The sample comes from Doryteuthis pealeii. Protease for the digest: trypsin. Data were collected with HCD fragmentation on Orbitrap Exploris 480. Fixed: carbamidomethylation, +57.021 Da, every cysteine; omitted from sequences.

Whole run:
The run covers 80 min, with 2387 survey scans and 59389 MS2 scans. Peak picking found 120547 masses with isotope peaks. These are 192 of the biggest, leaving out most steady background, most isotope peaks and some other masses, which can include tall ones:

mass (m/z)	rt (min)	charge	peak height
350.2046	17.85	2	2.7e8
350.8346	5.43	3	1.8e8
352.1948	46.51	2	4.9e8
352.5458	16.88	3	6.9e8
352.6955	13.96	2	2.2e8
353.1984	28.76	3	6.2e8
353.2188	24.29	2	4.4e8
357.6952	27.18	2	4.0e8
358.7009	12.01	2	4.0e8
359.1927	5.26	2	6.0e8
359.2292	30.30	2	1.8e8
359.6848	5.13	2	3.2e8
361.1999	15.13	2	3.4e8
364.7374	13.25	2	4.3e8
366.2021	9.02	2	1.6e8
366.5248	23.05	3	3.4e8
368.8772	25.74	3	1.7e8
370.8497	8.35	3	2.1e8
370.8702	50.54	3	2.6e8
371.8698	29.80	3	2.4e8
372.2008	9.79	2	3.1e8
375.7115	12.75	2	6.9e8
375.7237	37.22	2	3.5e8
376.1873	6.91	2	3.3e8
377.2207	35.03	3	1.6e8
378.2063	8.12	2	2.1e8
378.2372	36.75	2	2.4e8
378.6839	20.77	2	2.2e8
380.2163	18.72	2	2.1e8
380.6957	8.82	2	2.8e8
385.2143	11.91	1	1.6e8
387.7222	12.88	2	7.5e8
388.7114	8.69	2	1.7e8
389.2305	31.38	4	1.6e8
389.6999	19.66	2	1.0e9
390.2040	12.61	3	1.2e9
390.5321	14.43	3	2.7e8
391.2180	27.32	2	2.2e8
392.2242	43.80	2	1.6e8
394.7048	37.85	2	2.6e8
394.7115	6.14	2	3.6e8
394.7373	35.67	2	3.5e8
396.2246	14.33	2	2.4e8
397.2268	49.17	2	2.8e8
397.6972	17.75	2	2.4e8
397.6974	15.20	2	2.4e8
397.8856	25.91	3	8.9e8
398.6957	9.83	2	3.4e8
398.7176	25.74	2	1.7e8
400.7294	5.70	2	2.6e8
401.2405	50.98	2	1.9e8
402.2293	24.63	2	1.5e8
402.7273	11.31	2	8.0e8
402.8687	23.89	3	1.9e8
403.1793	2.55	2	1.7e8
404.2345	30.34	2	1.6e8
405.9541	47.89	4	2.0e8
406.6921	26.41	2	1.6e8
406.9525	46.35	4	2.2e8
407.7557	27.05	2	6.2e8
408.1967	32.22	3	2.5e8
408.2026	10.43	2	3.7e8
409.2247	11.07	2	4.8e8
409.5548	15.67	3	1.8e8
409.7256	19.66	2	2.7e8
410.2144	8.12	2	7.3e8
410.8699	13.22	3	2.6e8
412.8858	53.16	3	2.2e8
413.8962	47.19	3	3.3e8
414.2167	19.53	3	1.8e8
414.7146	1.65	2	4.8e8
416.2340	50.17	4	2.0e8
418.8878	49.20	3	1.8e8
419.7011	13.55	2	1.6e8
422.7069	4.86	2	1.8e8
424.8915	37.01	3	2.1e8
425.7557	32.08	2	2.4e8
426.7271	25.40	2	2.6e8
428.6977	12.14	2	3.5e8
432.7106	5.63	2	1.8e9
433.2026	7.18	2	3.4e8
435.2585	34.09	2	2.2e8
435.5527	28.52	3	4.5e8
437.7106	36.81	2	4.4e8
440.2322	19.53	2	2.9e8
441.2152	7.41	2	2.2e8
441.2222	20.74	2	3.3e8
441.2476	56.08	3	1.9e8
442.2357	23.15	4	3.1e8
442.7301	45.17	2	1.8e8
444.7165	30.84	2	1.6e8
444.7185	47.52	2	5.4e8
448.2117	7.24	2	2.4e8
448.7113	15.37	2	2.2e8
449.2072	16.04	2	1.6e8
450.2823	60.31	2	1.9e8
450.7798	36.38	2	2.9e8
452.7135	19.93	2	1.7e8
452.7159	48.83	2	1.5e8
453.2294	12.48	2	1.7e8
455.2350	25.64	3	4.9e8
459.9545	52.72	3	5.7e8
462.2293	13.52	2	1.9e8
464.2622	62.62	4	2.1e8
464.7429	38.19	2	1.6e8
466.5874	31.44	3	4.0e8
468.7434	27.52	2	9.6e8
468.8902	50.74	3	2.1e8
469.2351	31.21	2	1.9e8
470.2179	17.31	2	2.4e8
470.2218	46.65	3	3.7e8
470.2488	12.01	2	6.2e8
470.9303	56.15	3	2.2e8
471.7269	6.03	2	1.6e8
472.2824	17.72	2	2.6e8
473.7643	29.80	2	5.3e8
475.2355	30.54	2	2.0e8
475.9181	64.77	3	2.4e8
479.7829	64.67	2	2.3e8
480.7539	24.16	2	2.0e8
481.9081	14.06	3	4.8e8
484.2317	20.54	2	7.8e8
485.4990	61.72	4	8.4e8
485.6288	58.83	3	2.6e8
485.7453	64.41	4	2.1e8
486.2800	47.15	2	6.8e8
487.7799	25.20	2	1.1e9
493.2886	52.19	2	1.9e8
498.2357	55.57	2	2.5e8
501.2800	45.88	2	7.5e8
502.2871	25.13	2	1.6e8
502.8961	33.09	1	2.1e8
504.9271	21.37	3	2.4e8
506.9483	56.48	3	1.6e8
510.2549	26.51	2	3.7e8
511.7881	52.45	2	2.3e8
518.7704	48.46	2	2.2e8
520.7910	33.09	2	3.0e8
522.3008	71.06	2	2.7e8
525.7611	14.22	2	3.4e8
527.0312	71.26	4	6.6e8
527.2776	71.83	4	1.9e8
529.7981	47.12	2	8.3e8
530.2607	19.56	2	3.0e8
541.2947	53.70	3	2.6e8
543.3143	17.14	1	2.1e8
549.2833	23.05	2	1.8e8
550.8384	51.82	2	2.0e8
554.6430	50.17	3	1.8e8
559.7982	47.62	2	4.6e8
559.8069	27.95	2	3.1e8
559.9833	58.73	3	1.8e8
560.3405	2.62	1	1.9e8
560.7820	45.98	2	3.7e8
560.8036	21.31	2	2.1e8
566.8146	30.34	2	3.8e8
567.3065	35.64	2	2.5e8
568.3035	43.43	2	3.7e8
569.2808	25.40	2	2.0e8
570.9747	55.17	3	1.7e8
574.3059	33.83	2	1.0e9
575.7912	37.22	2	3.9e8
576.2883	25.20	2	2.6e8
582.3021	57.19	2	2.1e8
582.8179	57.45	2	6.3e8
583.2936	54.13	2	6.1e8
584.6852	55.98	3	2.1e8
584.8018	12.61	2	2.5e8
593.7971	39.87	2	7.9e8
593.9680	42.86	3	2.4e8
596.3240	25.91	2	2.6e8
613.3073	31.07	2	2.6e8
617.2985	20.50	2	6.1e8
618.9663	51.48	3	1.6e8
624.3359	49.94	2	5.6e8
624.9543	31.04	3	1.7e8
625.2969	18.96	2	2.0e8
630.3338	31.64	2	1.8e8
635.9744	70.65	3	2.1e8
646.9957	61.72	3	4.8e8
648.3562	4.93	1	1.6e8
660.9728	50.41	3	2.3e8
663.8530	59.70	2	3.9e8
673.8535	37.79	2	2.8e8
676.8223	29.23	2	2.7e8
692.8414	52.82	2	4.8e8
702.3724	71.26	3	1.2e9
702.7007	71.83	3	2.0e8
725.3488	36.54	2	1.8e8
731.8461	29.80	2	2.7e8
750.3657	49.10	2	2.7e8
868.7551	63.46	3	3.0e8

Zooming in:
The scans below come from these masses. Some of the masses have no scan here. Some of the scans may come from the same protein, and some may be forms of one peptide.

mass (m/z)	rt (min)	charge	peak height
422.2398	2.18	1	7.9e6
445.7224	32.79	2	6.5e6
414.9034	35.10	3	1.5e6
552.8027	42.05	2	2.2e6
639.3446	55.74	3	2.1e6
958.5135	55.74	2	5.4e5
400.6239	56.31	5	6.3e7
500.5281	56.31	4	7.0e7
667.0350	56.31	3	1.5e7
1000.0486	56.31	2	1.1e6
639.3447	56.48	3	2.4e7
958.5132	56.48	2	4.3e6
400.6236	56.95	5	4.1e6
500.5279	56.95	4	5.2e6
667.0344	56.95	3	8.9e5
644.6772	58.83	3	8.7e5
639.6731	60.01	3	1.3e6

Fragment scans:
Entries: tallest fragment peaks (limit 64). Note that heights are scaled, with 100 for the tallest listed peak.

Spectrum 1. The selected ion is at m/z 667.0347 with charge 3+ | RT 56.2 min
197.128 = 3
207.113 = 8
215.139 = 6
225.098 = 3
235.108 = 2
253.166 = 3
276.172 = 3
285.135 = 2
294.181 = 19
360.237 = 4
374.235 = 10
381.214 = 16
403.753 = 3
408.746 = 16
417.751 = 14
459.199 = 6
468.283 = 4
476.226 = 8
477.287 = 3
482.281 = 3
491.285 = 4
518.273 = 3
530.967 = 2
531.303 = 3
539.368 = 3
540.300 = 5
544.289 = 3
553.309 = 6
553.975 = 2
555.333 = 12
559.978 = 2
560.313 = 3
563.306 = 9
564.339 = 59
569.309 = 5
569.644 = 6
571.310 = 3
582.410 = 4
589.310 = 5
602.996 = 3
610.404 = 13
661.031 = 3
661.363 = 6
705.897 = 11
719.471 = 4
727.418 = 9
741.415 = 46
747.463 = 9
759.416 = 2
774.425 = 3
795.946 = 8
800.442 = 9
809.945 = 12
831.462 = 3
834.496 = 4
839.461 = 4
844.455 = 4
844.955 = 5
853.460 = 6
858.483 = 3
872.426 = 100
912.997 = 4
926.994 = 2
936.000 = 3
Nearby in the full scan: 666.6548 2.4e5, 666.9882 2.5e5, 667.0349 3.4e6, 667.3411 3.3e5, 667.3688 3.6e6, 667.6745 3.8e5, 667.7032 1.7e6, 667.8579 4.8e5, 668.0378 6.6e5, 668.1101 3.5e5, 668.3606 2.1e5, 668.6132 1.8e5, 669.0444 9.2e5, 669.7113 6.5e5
Annotation: 294.181 y2+ | 381.214 y3+ | 518.273 y4+ | 759.416 y7+ | 858.483 y8+ | 564.339 y10++ | 476.226 b4+ | 589.310 b5+ | 872.426 b8+ | 571.310 b10++ | 705.897 b13++ | 741.415 b14++ | 809.945 b15++ | 853.460 b16++ | 926.994 b17++ | 276.172 y2-H2O+ | 555.333 y10-H2O++ | 459.199 b4-NH3+ | 844.455 b16-H2O++ | 844.955 b16-NH3++ | 661.031 p-H2O+++ | 661.363 p-NH3+++ | 207.113 int. SF-CO | 225.098 int. HS | 235.108 int. SF | 553.309 int. PADIR
Peptide call: FGDRIPADIRVVAAHSFK
Assignment confidence: 99%
Protein: Sodium/potassium-transporting ATPase subunit alpha (A4LAB2, Doryteuthis pealeii)

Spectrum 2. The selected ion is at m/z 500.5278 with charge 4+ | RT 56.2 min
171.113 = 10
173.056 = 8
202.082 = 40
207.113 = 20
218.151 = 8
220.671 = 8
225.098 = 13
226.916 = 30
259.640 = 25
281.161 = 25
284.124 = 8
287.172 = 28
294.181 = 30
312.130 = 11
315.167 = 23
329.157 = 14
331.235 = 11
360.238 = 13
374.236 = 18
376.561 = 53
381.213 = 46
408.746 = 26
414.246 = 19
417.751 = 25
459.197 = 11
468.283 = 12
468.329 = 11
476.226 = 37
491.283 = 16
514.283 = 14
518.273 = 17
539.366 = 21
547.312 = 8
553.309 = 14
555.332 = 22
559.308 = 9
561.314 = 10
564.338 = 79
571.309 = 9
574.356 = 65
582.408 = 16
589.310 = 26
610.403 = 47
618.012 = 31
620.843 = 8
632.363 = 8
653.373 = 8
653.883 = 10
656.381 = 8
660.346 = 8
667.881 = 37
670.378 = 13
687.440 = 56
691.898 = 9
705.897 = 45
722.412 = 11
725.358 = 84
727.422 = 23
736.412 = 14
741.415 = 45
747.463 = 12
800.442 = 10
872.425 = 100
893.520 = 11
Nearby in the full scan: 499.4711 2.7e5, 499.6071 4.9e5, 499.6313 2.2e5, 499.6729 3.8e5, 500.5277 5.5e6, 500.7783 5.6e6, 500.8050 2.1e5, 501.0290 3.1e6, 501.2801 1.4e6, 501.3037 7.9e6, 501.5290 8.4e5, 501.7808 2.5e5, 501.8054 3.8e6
The same neutral mass as scan 1, at another charge and at about the same time. Shared peaks include scan 1's b8+, b10++, b13++, b14++, y2+, y3+, y4+ and y10++.
Annotation: 294.181 y2+ | 381.213 y3+ | 518.273 y4+ | 259.640 y4++ | 660.346 y6+ | 564.338 y10++ | 376.561 y10+++ | 618.012 y17+++ | 476.226 b4+ | 589.310 b5+ | 872.425 b8+ | 571.309 b10++ | 620.843 b11++ | 670.378 b12++ | 705.897 b13++ | 741.415 b14++ | 555.332 y10-H2O++ | 459.197 b4-NH3+ | 561.314 a5+ | 171.113 int. VA | 173.056 int. GD | 225.098 int. HS | 284.124 int. PAD | 329.157 int. GDR | 468.329 int. IRVV | 553.309 int. PADIR
Peptide call: FGDRIPADIRVVAAHSFK
Assignment confidence: 99%
Protein: Sodium/potassium-transporting ATPase subunit alpha (A4LAB2, Doryteuthis pealeii)

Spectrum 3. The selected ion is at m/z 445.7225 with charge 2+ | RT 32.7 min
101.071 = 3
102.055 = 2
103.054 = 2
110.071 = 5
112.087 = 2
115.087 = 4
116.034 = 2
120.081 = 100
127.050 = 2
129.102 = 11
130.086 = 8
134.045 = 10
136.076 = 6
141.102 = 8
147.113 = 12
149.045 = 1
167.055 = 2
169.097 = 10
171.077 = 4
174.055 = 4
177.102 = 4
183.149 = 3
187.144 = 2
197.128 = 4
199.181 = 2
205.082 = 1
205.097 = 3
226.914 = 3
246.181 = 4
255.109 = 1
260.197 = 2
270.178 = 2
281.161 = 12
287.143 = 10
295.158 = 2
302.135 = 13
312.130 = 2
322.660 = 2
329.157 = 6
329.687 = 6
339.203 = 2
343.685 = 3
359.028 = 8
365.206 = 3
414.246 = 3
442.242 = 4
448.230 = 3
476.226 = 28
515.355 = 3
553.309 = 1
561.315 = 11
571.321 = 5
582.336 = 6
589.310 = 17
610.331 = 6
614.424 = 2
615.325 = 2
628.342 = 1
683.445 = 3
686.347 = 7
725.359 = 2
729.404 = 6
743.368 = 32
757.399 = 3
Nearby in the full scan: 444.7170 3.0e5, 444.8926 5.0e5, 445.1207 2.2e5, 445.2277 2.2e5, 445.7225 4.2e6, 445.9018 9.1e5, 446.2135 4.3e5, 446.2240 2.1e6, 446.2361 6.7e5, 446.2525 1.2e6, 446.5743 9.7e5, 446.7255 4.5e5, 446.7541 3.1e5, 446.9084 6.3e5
Annotation: 134.045 y1+ | 205.082 y2+ | 302.135 y3+ | 571.321 y5+ | 686.347 y6+ | 743.368 y7+ | 205.097 b2+ | 476.226 b4+ | 589.310 b5+ | 295.158 b5++ | 343.685 b6++ | 757.399 b7+ | 116.034 y1-H2O+ | 553.309 y5-H2O+ | 725.359 y7-H2O+ | 177.102 a2+ | 448.230 a4+ | 561.315 a5+ | 729.404 a7+ | 141.102 int. PA-CO | 169.097 int. PA | 329.157 int. GDR | 442.242 int. GDRI | 112.087 immonium R-NH3 | 120.081 immonium F
Peptide call: FGDRIPAD
Assignment confidence: 99%
Protein: Sodium/potassium-transporting ATPase subunit alpha (A4LAB2, Doryteuthis pealeii)

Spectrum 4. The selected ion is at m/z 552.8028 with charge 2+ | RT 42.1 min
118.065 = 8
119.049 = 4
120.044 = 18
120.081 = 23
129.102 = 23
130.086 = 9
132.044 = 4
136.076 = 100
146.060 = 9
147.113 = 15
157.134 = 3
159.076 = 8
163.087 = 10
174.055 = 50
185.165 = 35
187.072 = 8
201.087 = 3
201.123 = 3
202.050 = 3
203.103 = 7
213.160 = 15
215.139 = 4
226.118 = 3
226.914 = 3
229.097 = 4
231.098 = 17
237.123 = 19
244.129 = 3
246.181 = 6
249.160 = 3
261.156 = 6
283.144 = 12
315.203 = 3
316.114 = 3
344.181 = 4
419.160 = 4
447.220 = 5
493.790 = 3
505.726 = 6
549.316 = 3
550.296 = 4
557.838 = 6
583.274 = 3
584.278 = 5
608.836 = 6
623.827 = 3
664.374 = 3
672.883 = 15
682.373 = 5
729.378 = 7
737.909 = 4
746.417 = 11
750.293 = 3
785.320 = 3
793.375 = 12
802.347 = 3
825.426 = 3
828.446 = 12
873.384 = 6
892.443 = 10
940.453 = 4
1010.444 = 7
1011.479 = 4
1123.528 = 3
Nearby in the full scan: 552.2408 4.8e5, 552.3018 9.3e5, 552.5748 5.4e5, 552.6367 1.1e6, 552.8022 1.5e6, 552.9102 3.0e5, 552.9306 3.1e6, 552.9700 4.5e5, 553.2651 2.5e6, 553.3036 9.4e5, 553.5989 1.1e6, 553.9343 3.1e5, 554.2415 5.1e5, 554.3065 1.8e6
Annotation: 147.113 y1+ | 246.181 y2+ | 793.375 y7+ | 892.443 y8+ | 213.160 b2+ | 129.102 y1-H2O+ | 130.086 y1-NH3+ | 729.378 y7-CH4SO+ | 828.446 y8-CH4SO+ | 185.165 a2+
Peptide call: LVVGDM[+15.9949]VEVK
Assignment confidence: 70%
Protein: Sodium/potassium-transporting ATPase subunit alpha (A4LAB2, Doryteuthis pealeii), if the peptide is right

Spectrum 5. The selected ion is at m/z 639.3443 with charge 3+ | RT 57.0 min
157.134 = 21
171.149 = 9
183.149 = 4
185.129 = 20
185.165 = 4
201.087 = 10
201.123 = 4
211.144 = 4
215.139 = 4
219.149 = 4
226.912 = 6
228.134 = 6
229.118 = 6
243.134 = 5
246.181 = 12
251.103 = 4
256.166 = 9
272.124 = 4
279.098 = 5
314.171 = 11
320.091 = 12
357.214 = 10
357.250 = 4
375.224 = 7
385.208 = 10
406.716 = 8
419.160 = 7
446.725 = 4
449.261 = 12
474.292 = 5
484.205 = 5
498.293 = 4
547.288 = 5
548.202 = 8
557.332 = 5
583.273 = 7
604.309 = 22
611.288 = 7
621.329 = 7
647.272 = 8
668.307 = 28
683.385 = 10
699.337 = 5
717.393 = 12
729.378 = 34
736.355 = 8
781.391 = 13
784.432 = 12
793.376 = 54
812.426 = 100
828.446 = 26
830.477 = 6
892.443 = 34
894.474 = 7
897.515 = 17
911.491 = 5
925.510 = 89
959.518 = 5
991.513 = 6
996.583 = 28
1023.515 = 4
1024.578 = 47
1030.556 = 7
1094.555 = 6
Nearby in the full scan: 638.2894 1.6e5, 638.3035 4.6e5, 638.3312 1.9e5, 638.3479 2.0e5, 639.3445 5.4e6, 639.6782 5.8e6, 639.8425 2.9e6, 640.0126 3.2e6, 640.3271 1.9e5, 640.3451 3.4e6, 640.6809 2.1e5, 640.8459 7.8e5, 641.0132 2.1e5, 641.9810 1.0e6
Annotation: 246.181 y2+ | 375.224 y3+ | 474.292 y4+ | 621.329 y5+ | 736.355 y6+ | 793.376 y7+ | 892.443 y8+ | 446.725 y8++ | 991.513 y9+ | 228.134 b2+ | 683.385 b6+ | 812.426 b7+ | 406.716 b7++ | 925.510 b8+ | 1024.578 b9+ | 357.214 y3-H2O+ | 557.332 y5-CH4SO+ | 729.378 y7-CH4SO+ | 828.446 y8-CH4SO+ | 784.432 a7+ | 897.515 a8+ | 996.583 a9+ | 201.087 int. AE | 201.123 int. VE-CO | 215.139 int. EL-CO | 229.118 int. VE | 243.134 int. EL | 272.124 int. VGD | 320.091 int. GDM[+15.9949] | 419.160 int. VGDM[+15.9949]
Peptide call: LNVRAEELVVGDM[+15.9949]VEVK
Assignment confidence: 99%
Protein: Sodium/potassium-transporting ATPase subunit alpha (A4LAB2, Doryteuthis pealeii)
Apparently also in the isolation window: ALAELLGPYGM[+15.9949]K/2 at m/z 639.84, with 185.129 b2+ | 256.166 b3+ | 385.208 b4+ | 498.293 b5+ | 611.288 y5+ | 668.307 y6+ | 781.391 y7+ | 894.474 y8+ | 1023.515 y9+ | 1094.555 y10+

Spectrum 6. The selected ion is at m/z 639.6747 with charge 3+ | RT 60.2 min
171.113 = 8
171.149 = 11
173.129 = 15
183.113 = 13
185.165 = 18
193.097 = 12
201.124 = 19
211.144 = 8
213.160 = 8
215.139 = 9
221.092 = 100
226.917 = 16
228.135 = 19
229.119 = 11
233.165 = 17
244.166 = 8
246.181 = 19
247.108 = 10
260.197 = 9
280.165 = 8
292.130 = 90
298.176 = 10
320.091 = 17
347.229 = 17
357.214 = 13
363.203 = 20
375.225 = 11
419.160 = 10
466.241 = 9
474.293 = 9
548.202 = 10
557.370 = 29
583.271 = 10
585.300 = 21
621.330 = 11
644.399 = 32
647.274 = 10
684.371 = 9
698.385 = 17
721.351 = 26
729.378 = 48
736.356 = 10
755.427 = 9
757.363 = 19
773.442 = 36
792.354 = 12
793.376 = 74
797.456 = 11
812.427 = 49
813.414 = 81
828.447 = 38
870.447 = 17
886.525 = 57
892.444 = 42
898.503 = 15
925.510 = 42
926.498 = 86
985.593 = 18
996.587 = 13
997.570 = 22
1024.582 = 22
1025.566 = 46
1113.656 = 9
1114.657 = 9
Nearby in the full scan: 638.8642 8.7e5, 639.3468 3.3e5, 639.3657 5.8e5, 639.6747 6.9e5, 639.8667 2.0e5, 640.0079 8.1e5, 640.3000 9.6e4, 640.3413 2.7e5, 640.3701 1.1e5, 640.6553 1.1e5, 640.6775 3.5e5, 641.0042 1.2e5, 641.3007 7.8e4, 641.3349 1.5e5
Against scan 5, the neutral mass is about 0.99 Da heavier. Shared peaks include that scan's y2+, y3+, y4+, y5+, y6+, y7+ and y8+. Moved by the same mass: scan 5's b2+ to 229.119, b6+ to 684.371, b7+ to 813.414, b8+ to 926.498, b9+ to 1025.566.
Annotation: 246.181 y2+ | 375.225 y3+ | 474.293 y4+ | 621.330 y5+ | 736.356 y6+ | 793.376 y7+ | 892.444 y8+ | 229.119 b2+ | 684.371 b6+ | 813.414 b7+ | 926.498 b8+ | 1025.566 b9+ | 357.214 y3-H2O+ | 729.378 y7-CH4SO+ | 828.447 y8-CH4SO+ | 201.124 a2+ | 898.503 a8+ | 997.570 a9+ | 320.091 int. GDM[+15.9949] | 419.160 int. VGDM[+15.9949]
Peptide call: LN[+0.9840]VRAEELVVGDM[+15.9949]VEVK
Assignment confidence: 85%
Protein: Sodium/potassium-transporting ATPase subunit alpha (A4LAB2, Doryteuthis pealeii)

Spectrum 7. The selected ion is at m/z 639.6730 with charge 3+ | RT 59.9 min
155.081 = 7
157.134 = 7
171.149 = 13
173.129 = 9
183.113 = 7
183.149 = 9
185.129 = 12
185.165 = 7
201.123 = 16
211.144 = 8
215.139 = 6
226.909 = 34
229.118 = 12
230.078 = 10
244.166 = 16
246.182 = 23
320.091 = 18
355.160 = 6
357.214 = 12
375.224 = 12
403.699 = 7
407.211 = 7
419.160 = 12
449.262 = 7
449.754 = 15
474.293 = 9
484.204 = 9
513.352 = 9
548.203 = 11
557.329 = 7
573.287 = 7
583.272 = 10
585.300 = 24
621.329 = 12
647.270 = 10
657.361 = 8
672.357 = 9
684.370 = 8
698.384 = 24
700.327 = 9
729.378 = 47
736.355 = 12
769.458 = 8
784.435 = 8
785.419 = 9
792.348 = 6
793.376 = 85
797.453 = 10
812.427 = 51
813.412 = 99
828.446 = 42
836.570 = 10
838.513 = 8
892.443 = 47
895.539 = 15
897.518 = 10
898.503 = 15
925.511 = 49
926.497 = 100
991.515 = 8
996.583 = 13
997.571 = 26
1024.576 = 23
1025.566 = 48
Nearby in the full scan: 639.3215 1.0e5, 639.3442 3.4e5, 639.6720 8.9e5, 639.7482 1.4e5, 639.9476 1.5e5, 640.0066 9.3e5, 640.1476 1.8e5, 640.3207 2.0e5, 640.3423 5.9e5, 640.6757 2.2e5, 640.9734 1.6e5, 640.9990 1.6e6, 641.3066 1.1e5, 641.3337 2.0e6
Same precursor as scan 6 and at about the same time. Recurring here: that scan's b9+, y2+, y3+, y4+, y5+, y6+, y7+ and y8+.
Annotation: 246.182 y2+ | 375.224 y3+ | 474.293 y4+ | 621.329 y5+ | 736.355 y6+ | 793.376 y7+ | 892.443 y8+ | 991.515 y9+ | 229.118 b2+ | 684.370 b6+ | 813.412 b7+ | 407.211 b7++ | 926.497 b8+ | 1025.566 b9+ | 357.214 y3-H2O+ | 557.329 y5-CH4SO+ | 672.357 y6-CH4SO+ | 729.378 y7-CH4SO+ | 828.446 y8-CH4SO+ | 201.123 a2+ | 785.419 a7+ | 898.503 a8+ | 997.571 a9+ | 320.091 int. GDM[+15.9949] | 419.160 int. VGDM[+15.9949]
Peptide call: LN[+0.9840]VRAEELVVGDM[+15.9949]VEVK
Assignment confidence: 98%
Protein: Sodium/potassium-transporting ATPase subunit alpha (A4LAB2, Doryteuthis pealeii)

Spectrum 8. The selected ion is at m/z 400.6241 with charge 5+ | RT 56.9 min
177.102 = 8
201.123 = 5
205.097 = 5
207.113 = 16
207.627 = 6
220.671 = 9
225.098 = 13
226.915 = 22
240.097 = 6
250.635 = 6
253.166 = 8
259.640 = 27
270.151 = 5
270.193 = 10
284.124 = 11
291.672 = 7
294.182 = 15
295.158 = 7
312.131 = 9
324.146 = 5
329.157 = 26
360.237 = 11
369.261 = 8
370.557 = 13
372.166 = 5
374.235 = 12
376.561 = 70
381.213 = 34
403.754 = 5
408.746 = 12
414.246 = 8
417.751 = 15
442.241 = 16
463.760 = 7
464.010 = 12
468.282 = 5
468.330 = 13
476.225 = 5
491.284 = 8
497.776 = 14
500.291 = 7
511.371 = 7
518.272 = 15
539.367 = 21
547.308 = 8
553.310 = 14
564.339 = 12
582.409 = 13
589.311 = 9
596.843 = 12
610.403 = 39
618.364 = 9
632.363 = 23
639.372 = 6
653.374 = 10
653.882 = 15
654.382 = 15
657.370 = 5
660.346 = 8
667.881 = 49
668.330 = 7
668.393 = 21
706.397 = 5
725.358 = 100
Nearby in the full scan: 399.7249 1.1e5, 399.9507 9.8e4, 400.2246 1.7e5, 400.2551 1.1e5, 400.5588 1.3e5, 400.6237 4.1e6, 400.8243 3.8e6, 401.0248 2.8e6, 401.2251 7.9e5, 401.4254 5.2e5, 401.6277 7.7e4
The same neutral mass as scan 1, at another charge. The peaks in common include that scan's b4+, b5+, y2+, y3+, y4+ and y10++.
Annotation: 294.182 y2+ | 381.213 y3+ | 518.272 y4+ | 259.640 y4++ | 660.346 y6+ | 564.339 y10++ | 376.561 y10+++ | 657.370 y12++ | 205.097 b2+ | 476.225 b4+ | 589.311 b5+ | 295.158 b5++ | 250.635 y4-H2O++ | 177.102 a2+ | 284.124 int. PAD | 329.157 int. GDR | 369.261 int. IRV | 372.166 int. HSF | 442.241 int. GDRI | 468.330 int. IRVV | 553.310 int. PADIR
Peptide call: FGDRIPADIRVVAAHSFK
Assignment confidence: 99%
Protein: Sodium/potassium-transporting ATPase subunit alpha (A4LAB2, Doryteuthis pealeii)

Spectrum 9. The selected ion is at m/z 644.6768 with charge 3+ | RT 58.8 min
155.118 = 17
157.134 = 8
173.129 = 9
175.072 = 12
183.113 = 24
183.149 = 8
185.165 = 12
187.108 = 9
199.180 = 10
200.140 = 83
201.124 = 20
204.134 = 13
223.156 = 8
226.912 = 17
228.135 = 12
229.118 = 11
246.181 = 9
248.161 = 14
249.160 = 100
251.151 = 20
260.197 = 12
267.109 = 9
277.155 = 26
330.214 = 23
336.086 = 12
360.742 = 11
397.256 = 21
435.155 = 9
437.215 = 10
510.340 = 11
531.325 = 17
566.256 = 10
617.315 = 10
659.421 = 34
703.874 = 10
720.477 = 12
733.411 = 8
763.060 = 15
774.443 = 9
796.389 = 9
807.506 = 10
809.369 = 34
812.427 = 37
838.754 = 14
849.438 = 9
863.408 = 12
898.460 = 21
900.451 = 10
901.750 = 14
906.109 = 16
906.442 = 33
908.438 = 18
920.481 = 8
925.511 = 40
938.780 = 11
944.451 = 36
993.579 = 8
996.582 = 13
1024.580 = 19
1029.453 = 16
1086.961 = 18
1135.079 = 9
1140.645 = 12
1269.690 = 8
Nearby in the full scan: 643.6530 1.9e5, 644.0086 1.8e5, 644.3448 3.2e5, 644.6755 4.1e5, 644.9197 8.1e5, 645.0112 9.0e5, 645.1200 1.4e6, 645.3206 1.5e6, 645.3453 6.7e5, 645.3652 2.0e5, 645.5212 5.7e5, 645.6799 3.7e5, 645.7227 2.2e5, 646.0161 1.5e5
Annotation: 246.181 y2+ | 809.369 y7+ | 908.438 y8+ | 228.135 b2+ | 812.427 b7+ | 925.511 b8+ | 1024.580 b9+ | 200.140 a2+ | 996.582 a9+ | 336.086 int. GDM[+31.9898] | 435.155 int. VGDM[+31.9898]
Peptide call: LNVRAEELVVGDM[+31.9898]VEVK
Assignment confidence: 35%
Protein: Sodium/potassium-transporting ATPase subunit alpha (A4LAB2, Doryteuthis pealeii), if the peptide is right

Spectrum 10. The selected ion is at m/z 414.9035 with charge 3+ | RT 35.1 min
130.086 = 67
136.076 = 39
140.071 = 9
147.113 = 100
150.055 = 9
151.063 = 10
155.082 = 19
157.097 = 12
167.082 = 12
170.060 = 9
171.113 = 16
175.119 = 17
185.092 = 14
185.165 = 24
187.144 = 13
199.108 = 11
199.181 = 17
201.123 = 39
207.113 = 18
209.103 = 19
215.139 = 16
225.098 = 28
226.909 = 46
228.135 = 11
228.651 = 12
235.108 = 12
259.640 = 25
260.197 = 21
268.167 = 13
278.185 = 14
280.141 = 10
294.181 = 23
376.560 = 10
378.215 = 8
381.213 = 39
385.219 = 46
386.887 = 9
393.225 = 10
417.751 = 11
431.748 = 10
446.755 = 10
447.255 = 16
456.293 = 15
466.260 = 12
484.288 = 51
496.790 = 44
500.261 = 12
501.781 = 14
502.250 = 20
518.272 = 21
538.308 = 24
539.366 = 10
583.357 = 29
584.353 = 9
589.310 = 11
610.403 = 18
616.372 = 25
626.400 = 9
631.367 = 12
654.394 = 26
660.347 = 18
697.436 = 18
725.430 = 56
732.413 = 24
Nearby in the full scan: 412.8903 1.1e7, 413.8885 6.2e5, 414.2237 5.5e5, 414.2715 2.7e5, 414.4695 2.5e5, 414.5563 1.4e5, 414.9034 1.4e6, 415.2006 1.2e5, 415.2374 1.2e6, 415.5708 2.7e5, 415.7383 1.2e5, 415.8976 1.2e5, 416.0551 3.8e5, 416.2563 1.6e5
Compared with scan 2, the neutral mass is about 756.39 Da lighter. The peaks in common include scan 2's y2+, y3+, y4+, y4++, y6+ and y10+++.
Annotation: 147.113 y1+ | 294.181 y2+ | 381.213 y3+ | 518.272 y4+ | 259.640 y4++ | 589.310 y5+ | 660.347 y6+ | 376.560 y10+++ | 385.219 b3+ | 484.288 b4+ | 583.357 b5+ | 654.394 b6+ | 725.430 b7+ | 431.748 b8++ | 130.086 y1-NH3+ | 500.261 y4-H2O+ | 466.260 b9-H2O++ | 201.123 a2+ | 456.293 a4+ | 626.400 a6+ | 697.436 a7+ | 171.113 int. VA | 207.113 int. SF-CO | 209.103 int. AH | 225.098 int. HS | 235.108 int. SF | 280.141 int. AAH
Peptide call: DIRVVAAHSFK
Assignment confidence: 99%
Protein: Sodium/potassium-transporting ATPase subunit alpha (A4LAB2, Doryteuthis pealeii)

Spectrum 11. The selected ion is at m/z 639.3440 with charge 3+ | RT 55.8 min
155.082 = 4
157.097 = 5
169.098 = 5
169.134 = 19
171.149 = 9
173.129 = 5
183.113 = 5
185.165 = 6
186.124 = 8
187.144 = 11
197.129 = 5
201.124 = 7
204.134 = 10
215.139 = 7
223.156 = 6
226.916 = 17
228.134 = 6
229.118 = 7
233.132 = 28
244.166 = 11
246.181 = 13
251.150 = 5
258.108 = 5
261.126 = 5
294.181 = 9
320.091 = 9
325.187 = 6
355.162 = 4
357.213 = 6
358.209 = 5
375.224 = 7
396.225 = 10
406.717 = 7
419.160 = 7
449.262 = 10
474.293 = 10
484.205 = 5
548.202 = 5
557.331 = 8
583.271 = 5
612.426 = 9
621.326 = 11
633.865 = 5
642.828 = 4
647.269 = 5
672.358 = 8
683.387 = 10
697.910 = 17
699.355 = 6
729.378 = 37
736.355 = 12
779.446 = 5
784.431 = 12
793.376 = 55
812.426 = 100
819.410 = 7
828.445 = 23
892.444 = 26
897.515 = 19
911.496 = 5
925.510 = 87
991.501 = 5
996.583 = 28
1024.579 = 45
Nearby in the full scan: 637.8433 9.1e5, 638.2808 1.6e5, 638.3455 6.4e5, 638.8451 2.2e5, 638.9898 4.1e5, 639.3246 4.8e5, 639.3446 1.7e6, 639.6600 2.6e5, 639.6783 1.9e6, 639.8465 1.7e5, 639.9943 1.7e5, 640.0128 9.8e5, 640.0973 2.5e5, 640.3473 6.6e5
The same precursor as scan 5. The peaks in common include scan 5's b9+, y2+, y3+, y4+, y5+, y6+, y7+ and y8+.
Annotation: 246.181 y2+ | 375.224 y3+ | 474.293 y4+ | 621.326 y5+ | 736.355 y6+ | 793.376 y7+ | 892.444 y8+ | 228.134 b2+ | 683.387 b6+ | 812.426 b7+ | 406.717 b7++ | 925.510 b8+ | 1024.579 b9+ | 357.213 y3-H2O+ | 557.331 y5-CH4SO+ | 672.358 y6-CH4SO+ | 729.378 y7-CH4SO+ | 828.445 y8-CH4SO+ | 784.431 a7+ | 897.515 a8+ | 996.583 a9+ | 157.097 int. VG | 201.124 int. VE-CO | 229.118 int. VE | 320.091 int. GDM[+15.9949] | 419.160 int. VGDM[+15.9949]
Peptide call: LNVRAEELVVGDM[+15.9949]VEVK
Assignment confidence: 99%
Protein: Sodium/potassium-transporting ATPase subunit alpha (A4LAB2, Doryteuthis pealeii)

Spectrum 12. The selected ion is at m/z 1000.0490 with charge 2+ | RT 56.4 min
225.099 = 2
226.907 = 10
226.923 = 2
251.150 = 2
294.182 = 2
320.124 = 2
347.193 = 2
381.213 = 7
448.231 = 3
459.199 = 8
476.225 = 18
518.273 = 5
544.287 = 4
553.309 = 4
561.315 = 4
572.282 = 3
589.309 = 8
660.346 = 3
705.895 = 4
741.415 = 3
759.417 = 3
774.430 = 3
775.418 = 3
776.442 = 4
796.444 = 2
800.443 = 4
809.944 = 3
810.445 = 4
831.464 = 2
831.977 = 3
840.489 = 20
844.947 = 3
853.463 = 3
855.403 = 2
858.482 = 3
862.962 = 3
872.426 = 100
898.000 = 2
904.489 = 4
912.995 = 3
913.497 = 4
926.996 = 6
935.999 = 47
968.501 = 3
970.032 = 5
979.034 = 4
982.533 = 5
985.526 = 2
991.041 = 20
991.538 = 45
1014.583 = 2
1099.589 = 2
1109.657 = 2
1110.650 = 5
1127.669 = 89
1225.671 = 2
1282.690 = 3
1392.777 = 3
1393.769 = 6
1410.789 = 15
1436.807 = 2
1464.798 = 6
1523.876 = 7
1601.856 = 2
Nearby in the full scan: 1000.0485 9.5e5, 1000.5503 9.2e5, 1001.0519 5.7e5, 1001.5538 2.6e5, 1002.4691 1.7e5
The same neutral mass as scan 8, in a different charge state. The peaks in common include that scan's b4+, b5+, y2+, y3+, y4+ and y6+.
Annotation: 294.182 y2+ | 381.213 y3+ | 518.273 y4+ | 660.346 y6+ | 759.417 y7+ | 858.482 y8+ | 1014.583 y9+ | 1127.669 y10+ | 1523.876 y14+ | 840.489 y15++ | 898.000 y16++ | 320.124 b3+ | 476.225 b4+ | 589.309 b5+ | 872.426 b8+ | 1410.789 b13+ | 705.895 b13++ | 741.415 b14++ | 809.944 b15++ | 853.463 b16++ | 926.996 b17++ | 1109.657 y10-H2O+ | 1110.650 y10-NH3+ | 1225.671 y11-NH3+ | 831.977 y15-NH3++ | 459.199 b4-NH3+ | 572.282 b5-NH3+ | 855.403 b8-NH3+ | 1392.777 b13-H2O+ | 1393.769 b13-NH3+ | 1464.798 b14-NH3+ | 1601.856 b15-NH3+ | 844.947 b16-NH3++ | 448.231 a4+ | 561.315 a5+ | 991.041 p-H2O++ | 991.538 p-NH3++ | 225.099 int. HS | 553.309 int. PADIR | 810.445 b15++ iso1
Peptide call: FGDRIPADIRVVAAHSFK
Assignment confidence: 99%
Protein: Sodium/potassium-transporting ATPase subunit alpha (A4LAB2, Doryteuthis pealeii)

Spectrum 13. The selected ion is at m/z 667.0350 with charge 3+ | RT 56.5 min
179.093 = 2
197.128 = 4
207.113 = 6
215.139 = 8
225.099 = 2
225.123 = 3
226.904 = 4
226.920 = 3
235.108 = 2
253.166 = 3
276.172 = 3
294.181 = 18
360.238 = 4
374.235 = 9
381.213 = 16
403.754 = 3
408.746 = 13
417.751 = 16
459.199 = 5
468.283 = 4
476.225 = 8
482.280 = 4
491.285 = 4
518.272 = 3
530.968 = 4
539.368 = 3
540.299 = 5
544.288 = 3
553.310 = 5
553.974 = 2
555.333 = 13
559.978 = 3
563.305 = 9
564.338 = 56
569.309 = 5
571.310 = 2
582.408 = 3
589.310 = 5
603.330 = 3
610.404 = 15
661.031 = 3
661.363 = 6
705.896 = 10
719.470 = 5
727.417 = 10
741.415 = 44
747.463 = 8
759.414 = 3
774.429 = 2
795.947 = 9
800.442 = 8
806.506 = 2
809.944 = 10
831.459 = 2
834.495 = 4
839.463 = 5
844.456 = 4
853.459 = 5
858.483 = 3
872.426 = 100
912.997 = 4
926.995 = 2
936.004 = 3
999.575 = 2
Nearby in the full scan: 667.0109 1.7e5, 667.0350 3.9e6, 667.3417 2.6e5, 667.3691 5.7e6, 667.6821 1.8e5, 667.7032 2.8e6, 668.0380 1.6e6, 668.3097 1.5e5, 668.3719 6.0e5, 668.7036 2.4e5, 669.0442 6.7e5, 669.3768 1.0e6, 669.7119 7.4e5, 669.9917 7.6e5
The same neutral mass as scan 12, at another charge and at about the same time. Recurring here: that scan's b15++, b16++, b17++, y2+, y3+, y4+, y7+ and y8+.
Annotation: 294.181 y2+ | 381.213 y3+ | 518.272 y4+ | 759.414 y7+ | 858.483 y8+ | 564.338 y10++ | 476.225 b4+ | 589.310 b5+ | 872.426 b8+ | 571.310 b10++ | 705.896 b13++ | 741.415 b14++ | 809.944 b15++ | 853.459 b16++ | 926.995 b17++ | 276.172 y2-H2O+ | 555.333 y10-H2O++ | 459.199 b4-NH3+ | 844.456 b16-H2O++ | 661.031 p-H2O+++ | 661.363 p-NH3+++ | 207.113 int. SF-CO | 225.099 int. HS | 235.108 int. SF | 553.310 int. PADIR
Peptide call: FGDRIPADIRVVAAHSFK
Assignment confidence: 99%
Protein: Sodium/potassium-transporting ATPase subunit alpha (A4LAB2, Doryteuthis pealeii)

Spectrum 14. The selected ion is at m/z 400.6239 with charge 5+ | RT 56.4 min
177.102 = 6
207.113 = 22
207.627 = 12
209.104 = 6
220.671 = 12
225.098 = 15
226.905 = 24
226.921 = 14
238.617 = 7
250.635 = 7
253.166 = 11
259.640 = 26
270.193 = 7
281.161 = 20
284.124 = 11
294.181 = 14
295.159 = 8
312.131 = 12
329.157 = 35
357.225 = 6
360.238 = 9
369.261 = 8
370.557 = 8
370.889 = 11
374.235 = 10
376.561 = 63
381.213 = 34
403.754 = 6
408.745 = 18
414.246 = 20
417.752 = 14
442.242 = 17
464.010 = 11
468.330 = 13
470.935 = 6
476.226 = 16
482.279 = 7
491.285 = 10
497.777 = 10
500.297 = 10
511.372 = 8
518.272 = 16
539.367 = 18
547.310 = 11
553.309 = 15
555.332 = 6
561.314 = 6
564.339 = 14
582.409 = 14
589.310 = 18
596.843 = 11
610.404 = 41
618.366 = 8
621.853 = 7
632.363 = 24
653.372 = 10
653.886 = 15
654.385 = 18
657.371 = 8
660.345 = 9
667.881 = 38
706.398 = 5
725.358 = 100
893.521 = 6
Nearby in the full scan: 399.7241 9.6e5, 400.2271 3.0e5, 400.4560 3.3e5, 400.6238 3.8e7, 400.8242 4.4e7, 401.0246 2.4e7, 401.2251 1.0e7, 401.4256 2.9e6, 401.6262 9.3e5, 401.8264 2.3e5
Same neutral mass as scan 13, at another charge and at about the same time. Shared peaks include scan 13's b4+, b5+, y2+, y3+, y4+ and y10++.
Annotation: 294.181 y2+ | 381.213 y3+ | 518.272 y4+ | 259.640 y4++ | 660.345 y6+ | 564.339 y10++ | 376.561 y10+++ | 621.853 y11++ | 657.371 y12++ | 476.226 b4+ | 238.617 b4++ | 589.310 b5+ | 295.159 b5++ | 470.935 b13+++ | 250.635 y4-H2O++ | 555.332 y10-H2O++ | 177.102 a2+ | 561.314 a5+ | 284.124 int. PAD | 329.157 int. GDR | 369.261 int. IRV | 442.242 int. GDRI | 468.330 int. IRVV | 553.309 int. PADIR
Peptide call: FGDRIPADIRVVAAHSFK
Assignment confidence: 99%
Protein: Sodium/potassium-transporting ATPase subunit alpha (A4LAB2, Doryteuthis pealeii)

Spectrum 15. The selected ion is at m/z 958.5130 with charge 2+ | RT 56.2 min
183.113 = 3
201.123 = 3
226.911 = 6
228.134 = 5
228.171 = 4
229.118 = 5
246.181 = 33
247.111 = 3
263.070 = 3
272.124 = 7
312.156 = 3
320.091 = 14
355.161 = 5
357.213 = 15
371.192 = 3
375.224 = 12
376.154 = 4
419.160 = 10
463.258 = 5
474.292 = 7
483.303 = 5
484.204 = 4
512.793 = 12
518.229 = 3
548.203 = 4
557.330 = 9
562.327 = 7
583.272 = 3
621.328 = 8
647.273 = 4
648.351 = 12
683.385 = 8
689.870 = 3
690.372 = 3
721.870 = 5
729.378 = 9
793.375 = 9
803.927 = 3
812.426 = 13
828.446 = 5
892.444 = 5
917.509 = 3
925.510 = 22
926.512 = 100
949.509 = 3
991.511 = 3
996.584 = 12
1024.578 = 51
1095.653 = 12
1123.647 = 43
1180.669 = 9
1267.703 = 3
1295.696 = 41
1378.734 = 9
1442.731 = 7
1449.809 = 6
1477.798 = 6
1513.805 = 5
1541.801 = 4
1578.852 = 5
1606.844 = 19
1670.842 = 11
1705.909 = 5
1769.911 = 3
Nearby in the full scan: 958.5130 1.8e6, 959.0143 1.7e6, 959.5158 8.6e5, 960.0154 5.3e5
The same neutral mass as scan 5, in a different charge state. Shared peaks include that scan's b9+, y2+, y3+, y4+, y5+, y7+, y8+ and y9+.
Annotation: 246.181 y2+ | 375.224 y3+ | 474.292 y4+ | 621.328 y5+ | 793.375 y7+ | 892.444 y8+ | 991.511 y9+ | 228.134 b2+ | 483.303 b4+ | 683.385 b6+ | 812.426 b7+ | 925.510 b8+ | 463.258 b8++ | 1024.578 b9+ | 512.793 b9++ | 1123.647 b10+ | 562.327 b10++ | 1180.669 b11+ | 1295.696 b12+ | 648.351 b12++ | 1442.731 b13+ | 721.870 b13++ | 1541.801 b14+ | 1670.842 b15+ | 1769.911 b16+ | 228.171 y2-H2O+ | 357.213 y3-H2O+ | 557.330 y5-CH4SO+ | 729.378 y7-CH4SO+ | 828.446 y8-CH4SO+ | 1378.734 b13-CH4SO+ | 1477.798 b14-CH4SO+ | 1606.844 b15-CH4SO+ | 1705.909 b16-CH4SO+ | 996.584 a9+ | 1095.653 a10+ | 1267.703 a12+ | 1513.805 a14+ | 926.512 p-CH4SO++ | 949.509 p-H2O++ | 201.123 int. VE-CO | 229.118 int. VE | 247.111 int. M[+15.9949]V | 263.070 int. DM[+15.9949] | 272.124 int. VGD | 320.091 int. GDM[+15.9949] | 371.192 int. VVGD | 376.154 int. M[+15.9949]VE | 419.160 int. VGDM[+15.9949]
Peptide call: LNVRAEELVVGDM[+15.9949]VEVK
Assignment confidence: 99%
Protein: Sodium/potassium-transporting ATPase subunit alpha (A4LAB2, Doryteuthis pealeii)

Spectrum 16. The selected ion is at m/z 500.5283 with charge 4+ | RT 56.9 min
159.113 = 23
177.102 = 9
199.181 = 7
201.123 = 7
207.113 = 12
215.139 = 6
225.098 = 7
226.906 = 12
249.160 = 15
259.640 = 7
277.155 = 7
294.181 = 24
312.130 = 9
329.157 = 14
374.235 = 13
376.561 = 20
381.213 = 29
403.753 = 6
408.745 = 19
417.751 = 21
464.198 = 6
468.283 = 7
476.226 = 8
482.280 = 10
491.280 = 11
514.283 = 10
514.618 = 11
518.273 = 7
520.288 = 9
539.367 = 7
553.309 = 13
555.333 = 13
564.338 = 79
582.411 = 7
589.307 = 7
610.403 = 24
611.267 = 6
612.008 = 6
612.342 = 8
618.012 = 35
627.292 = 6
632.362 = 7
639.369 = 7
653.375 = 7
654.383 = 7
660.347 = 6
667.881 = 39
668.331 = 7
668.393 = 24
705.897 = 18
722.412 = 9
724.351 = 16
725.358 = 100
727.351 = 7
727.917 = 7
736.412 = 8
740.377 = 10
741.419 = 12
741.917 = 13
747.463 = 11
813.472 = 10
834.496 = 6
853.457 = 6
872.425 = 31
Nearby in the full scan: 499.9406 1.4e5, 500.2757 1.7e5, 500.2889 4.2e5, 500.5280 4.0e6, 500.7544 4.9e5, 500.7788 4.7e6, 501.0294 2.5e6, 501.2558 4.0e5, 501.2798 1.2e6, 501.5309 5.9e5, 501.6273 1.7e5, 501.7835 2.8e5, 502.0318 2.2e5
The same neutral mass as scan 8, at another charge and at about the same time. Shared peaks include scan 8's b5+, y2+, y3+, y4+, y4++, y6+, y10++ and y10+++.
Annotation: 294.181 y2+ | 381.213 y3+ | 518.273 y4+ | 259.640 y4++ | 660.347 y6+ | 564.338 y10++ | 376.561 y10+++ | 618.012 y17+++ | 476.226 b4+ | 589.307 b5+ | 872.425 b8+ | 705.897 b13++ | 741.419 b14++ | 853.457 b16++ | 277.155 y2-NH3+ | 555.333 y10-H2O++ | 740.377 b7-NH3+ | 177.102 a2+ | 329.157 int. GDR | 553.309 int. PADIR | 741.917 b14++ iso1
Peptide call: FGDRIPADIRVVAAHSFK
Assignment confidence: 99%
Protein: Sodium/potassium-transporting ATPase subunit alpha (A4LAB2, Doryteuthis pealeii)

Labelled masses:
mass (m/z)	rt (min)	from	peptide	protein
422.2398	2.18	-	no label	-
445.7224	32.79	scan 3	FGDRIPAD	Sodium/potassium-transporting ATPase subunit alpha (A4LAB2)
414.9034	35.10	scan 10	DIRVVAAHSFK	Sodium/potassium-transporting ATPase subunit alpha (A4LAB2)
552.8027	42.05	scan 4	LVVGDM[+15.9949]VEVK (uncertain)	Sodium/potassium-transporting ATPase subunit alpha (A4LAB2), if the peptide is right
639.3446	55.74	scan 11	LNVRAEELVVGDM[+15.9949]VEVK	Sodium/potassium-transporting ATPase subunit alpha (A4LAB2)
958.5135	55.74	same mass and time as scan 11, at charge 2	LNVRAEELVVGDM[+15.9949]VEVK	Sodium/potassium-transporting ATPase subunit alpha (A4LAB2)
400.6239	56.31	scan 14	FGDRIPADIRVVAAHSFK	Sodium/potassium-transporting ATPase subunit alpha (A4LAB2)
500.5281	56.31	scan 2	FGDRIPADIRVVAAHSFK	Sodium/potassium-transporting ATPase subunit alpha (A4LAB2)
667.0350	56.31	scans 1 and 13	FGDRIPADIRVVAAHSFK	Sodium/potassium-transporting ATPase subunit alpha (A4LAB2)
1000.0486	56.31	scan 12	FGDRIPADIRVVAAHSFK	Sodium/potassium-transporting ATPase subunit alpha (A4LAB2)
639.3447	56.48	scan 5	LNVRAEELVVGDM[+15.9949]VEVK	Sodium/potassium-transporting ATPase subunit alpha (A4LAB2)
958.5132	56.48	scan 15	LNVRAEELVVGDM[+15.9949]VEVK	Sodium/potassium-transporting ATPase subunit alpha (A4LAB2)
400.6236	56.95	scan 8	FGDRIPADIRVVAAHSFK	Sodium/potassium-transporting ATPase subunit alpha (A4LAB2)
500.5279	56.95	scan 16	FGDRIPADIRVVAAHSFK	Sodium/potassium-transporting ATPase subunit alpha (A4LAB2)
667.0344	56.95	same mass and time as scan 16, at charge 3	FGDRIPADIRVVAAHSFK	Sodium/potassium-transporting ATPase subunit alpha (A4LAB2)
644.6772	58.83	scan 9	LNVRAEELVVGDM[+31.9898]VEVK (only a guess)	Sodium/potassium-transporting ATPase subunit alpha (A4LAB2), if the peptide is right
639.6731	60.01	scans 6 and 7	LN[+0.9840]VRAEELVVGDM[+15.9949]VEVK	Sodium/potassium-transporting ATPase subunit alpha (A4LAB2)

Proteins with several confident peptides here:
- Scans 1, 2, 3, 5, 6, 7, 8, 10, 11, 12, 13, 14, 15 and 16: 4 peptides of Sodium/potassium-transporting ATPase subunit alpha (A4LAB2, Doryteuthis pealeii). These scans cover residues 183-217 of its 1028 residues. Scans 4 and 9 may belong here too.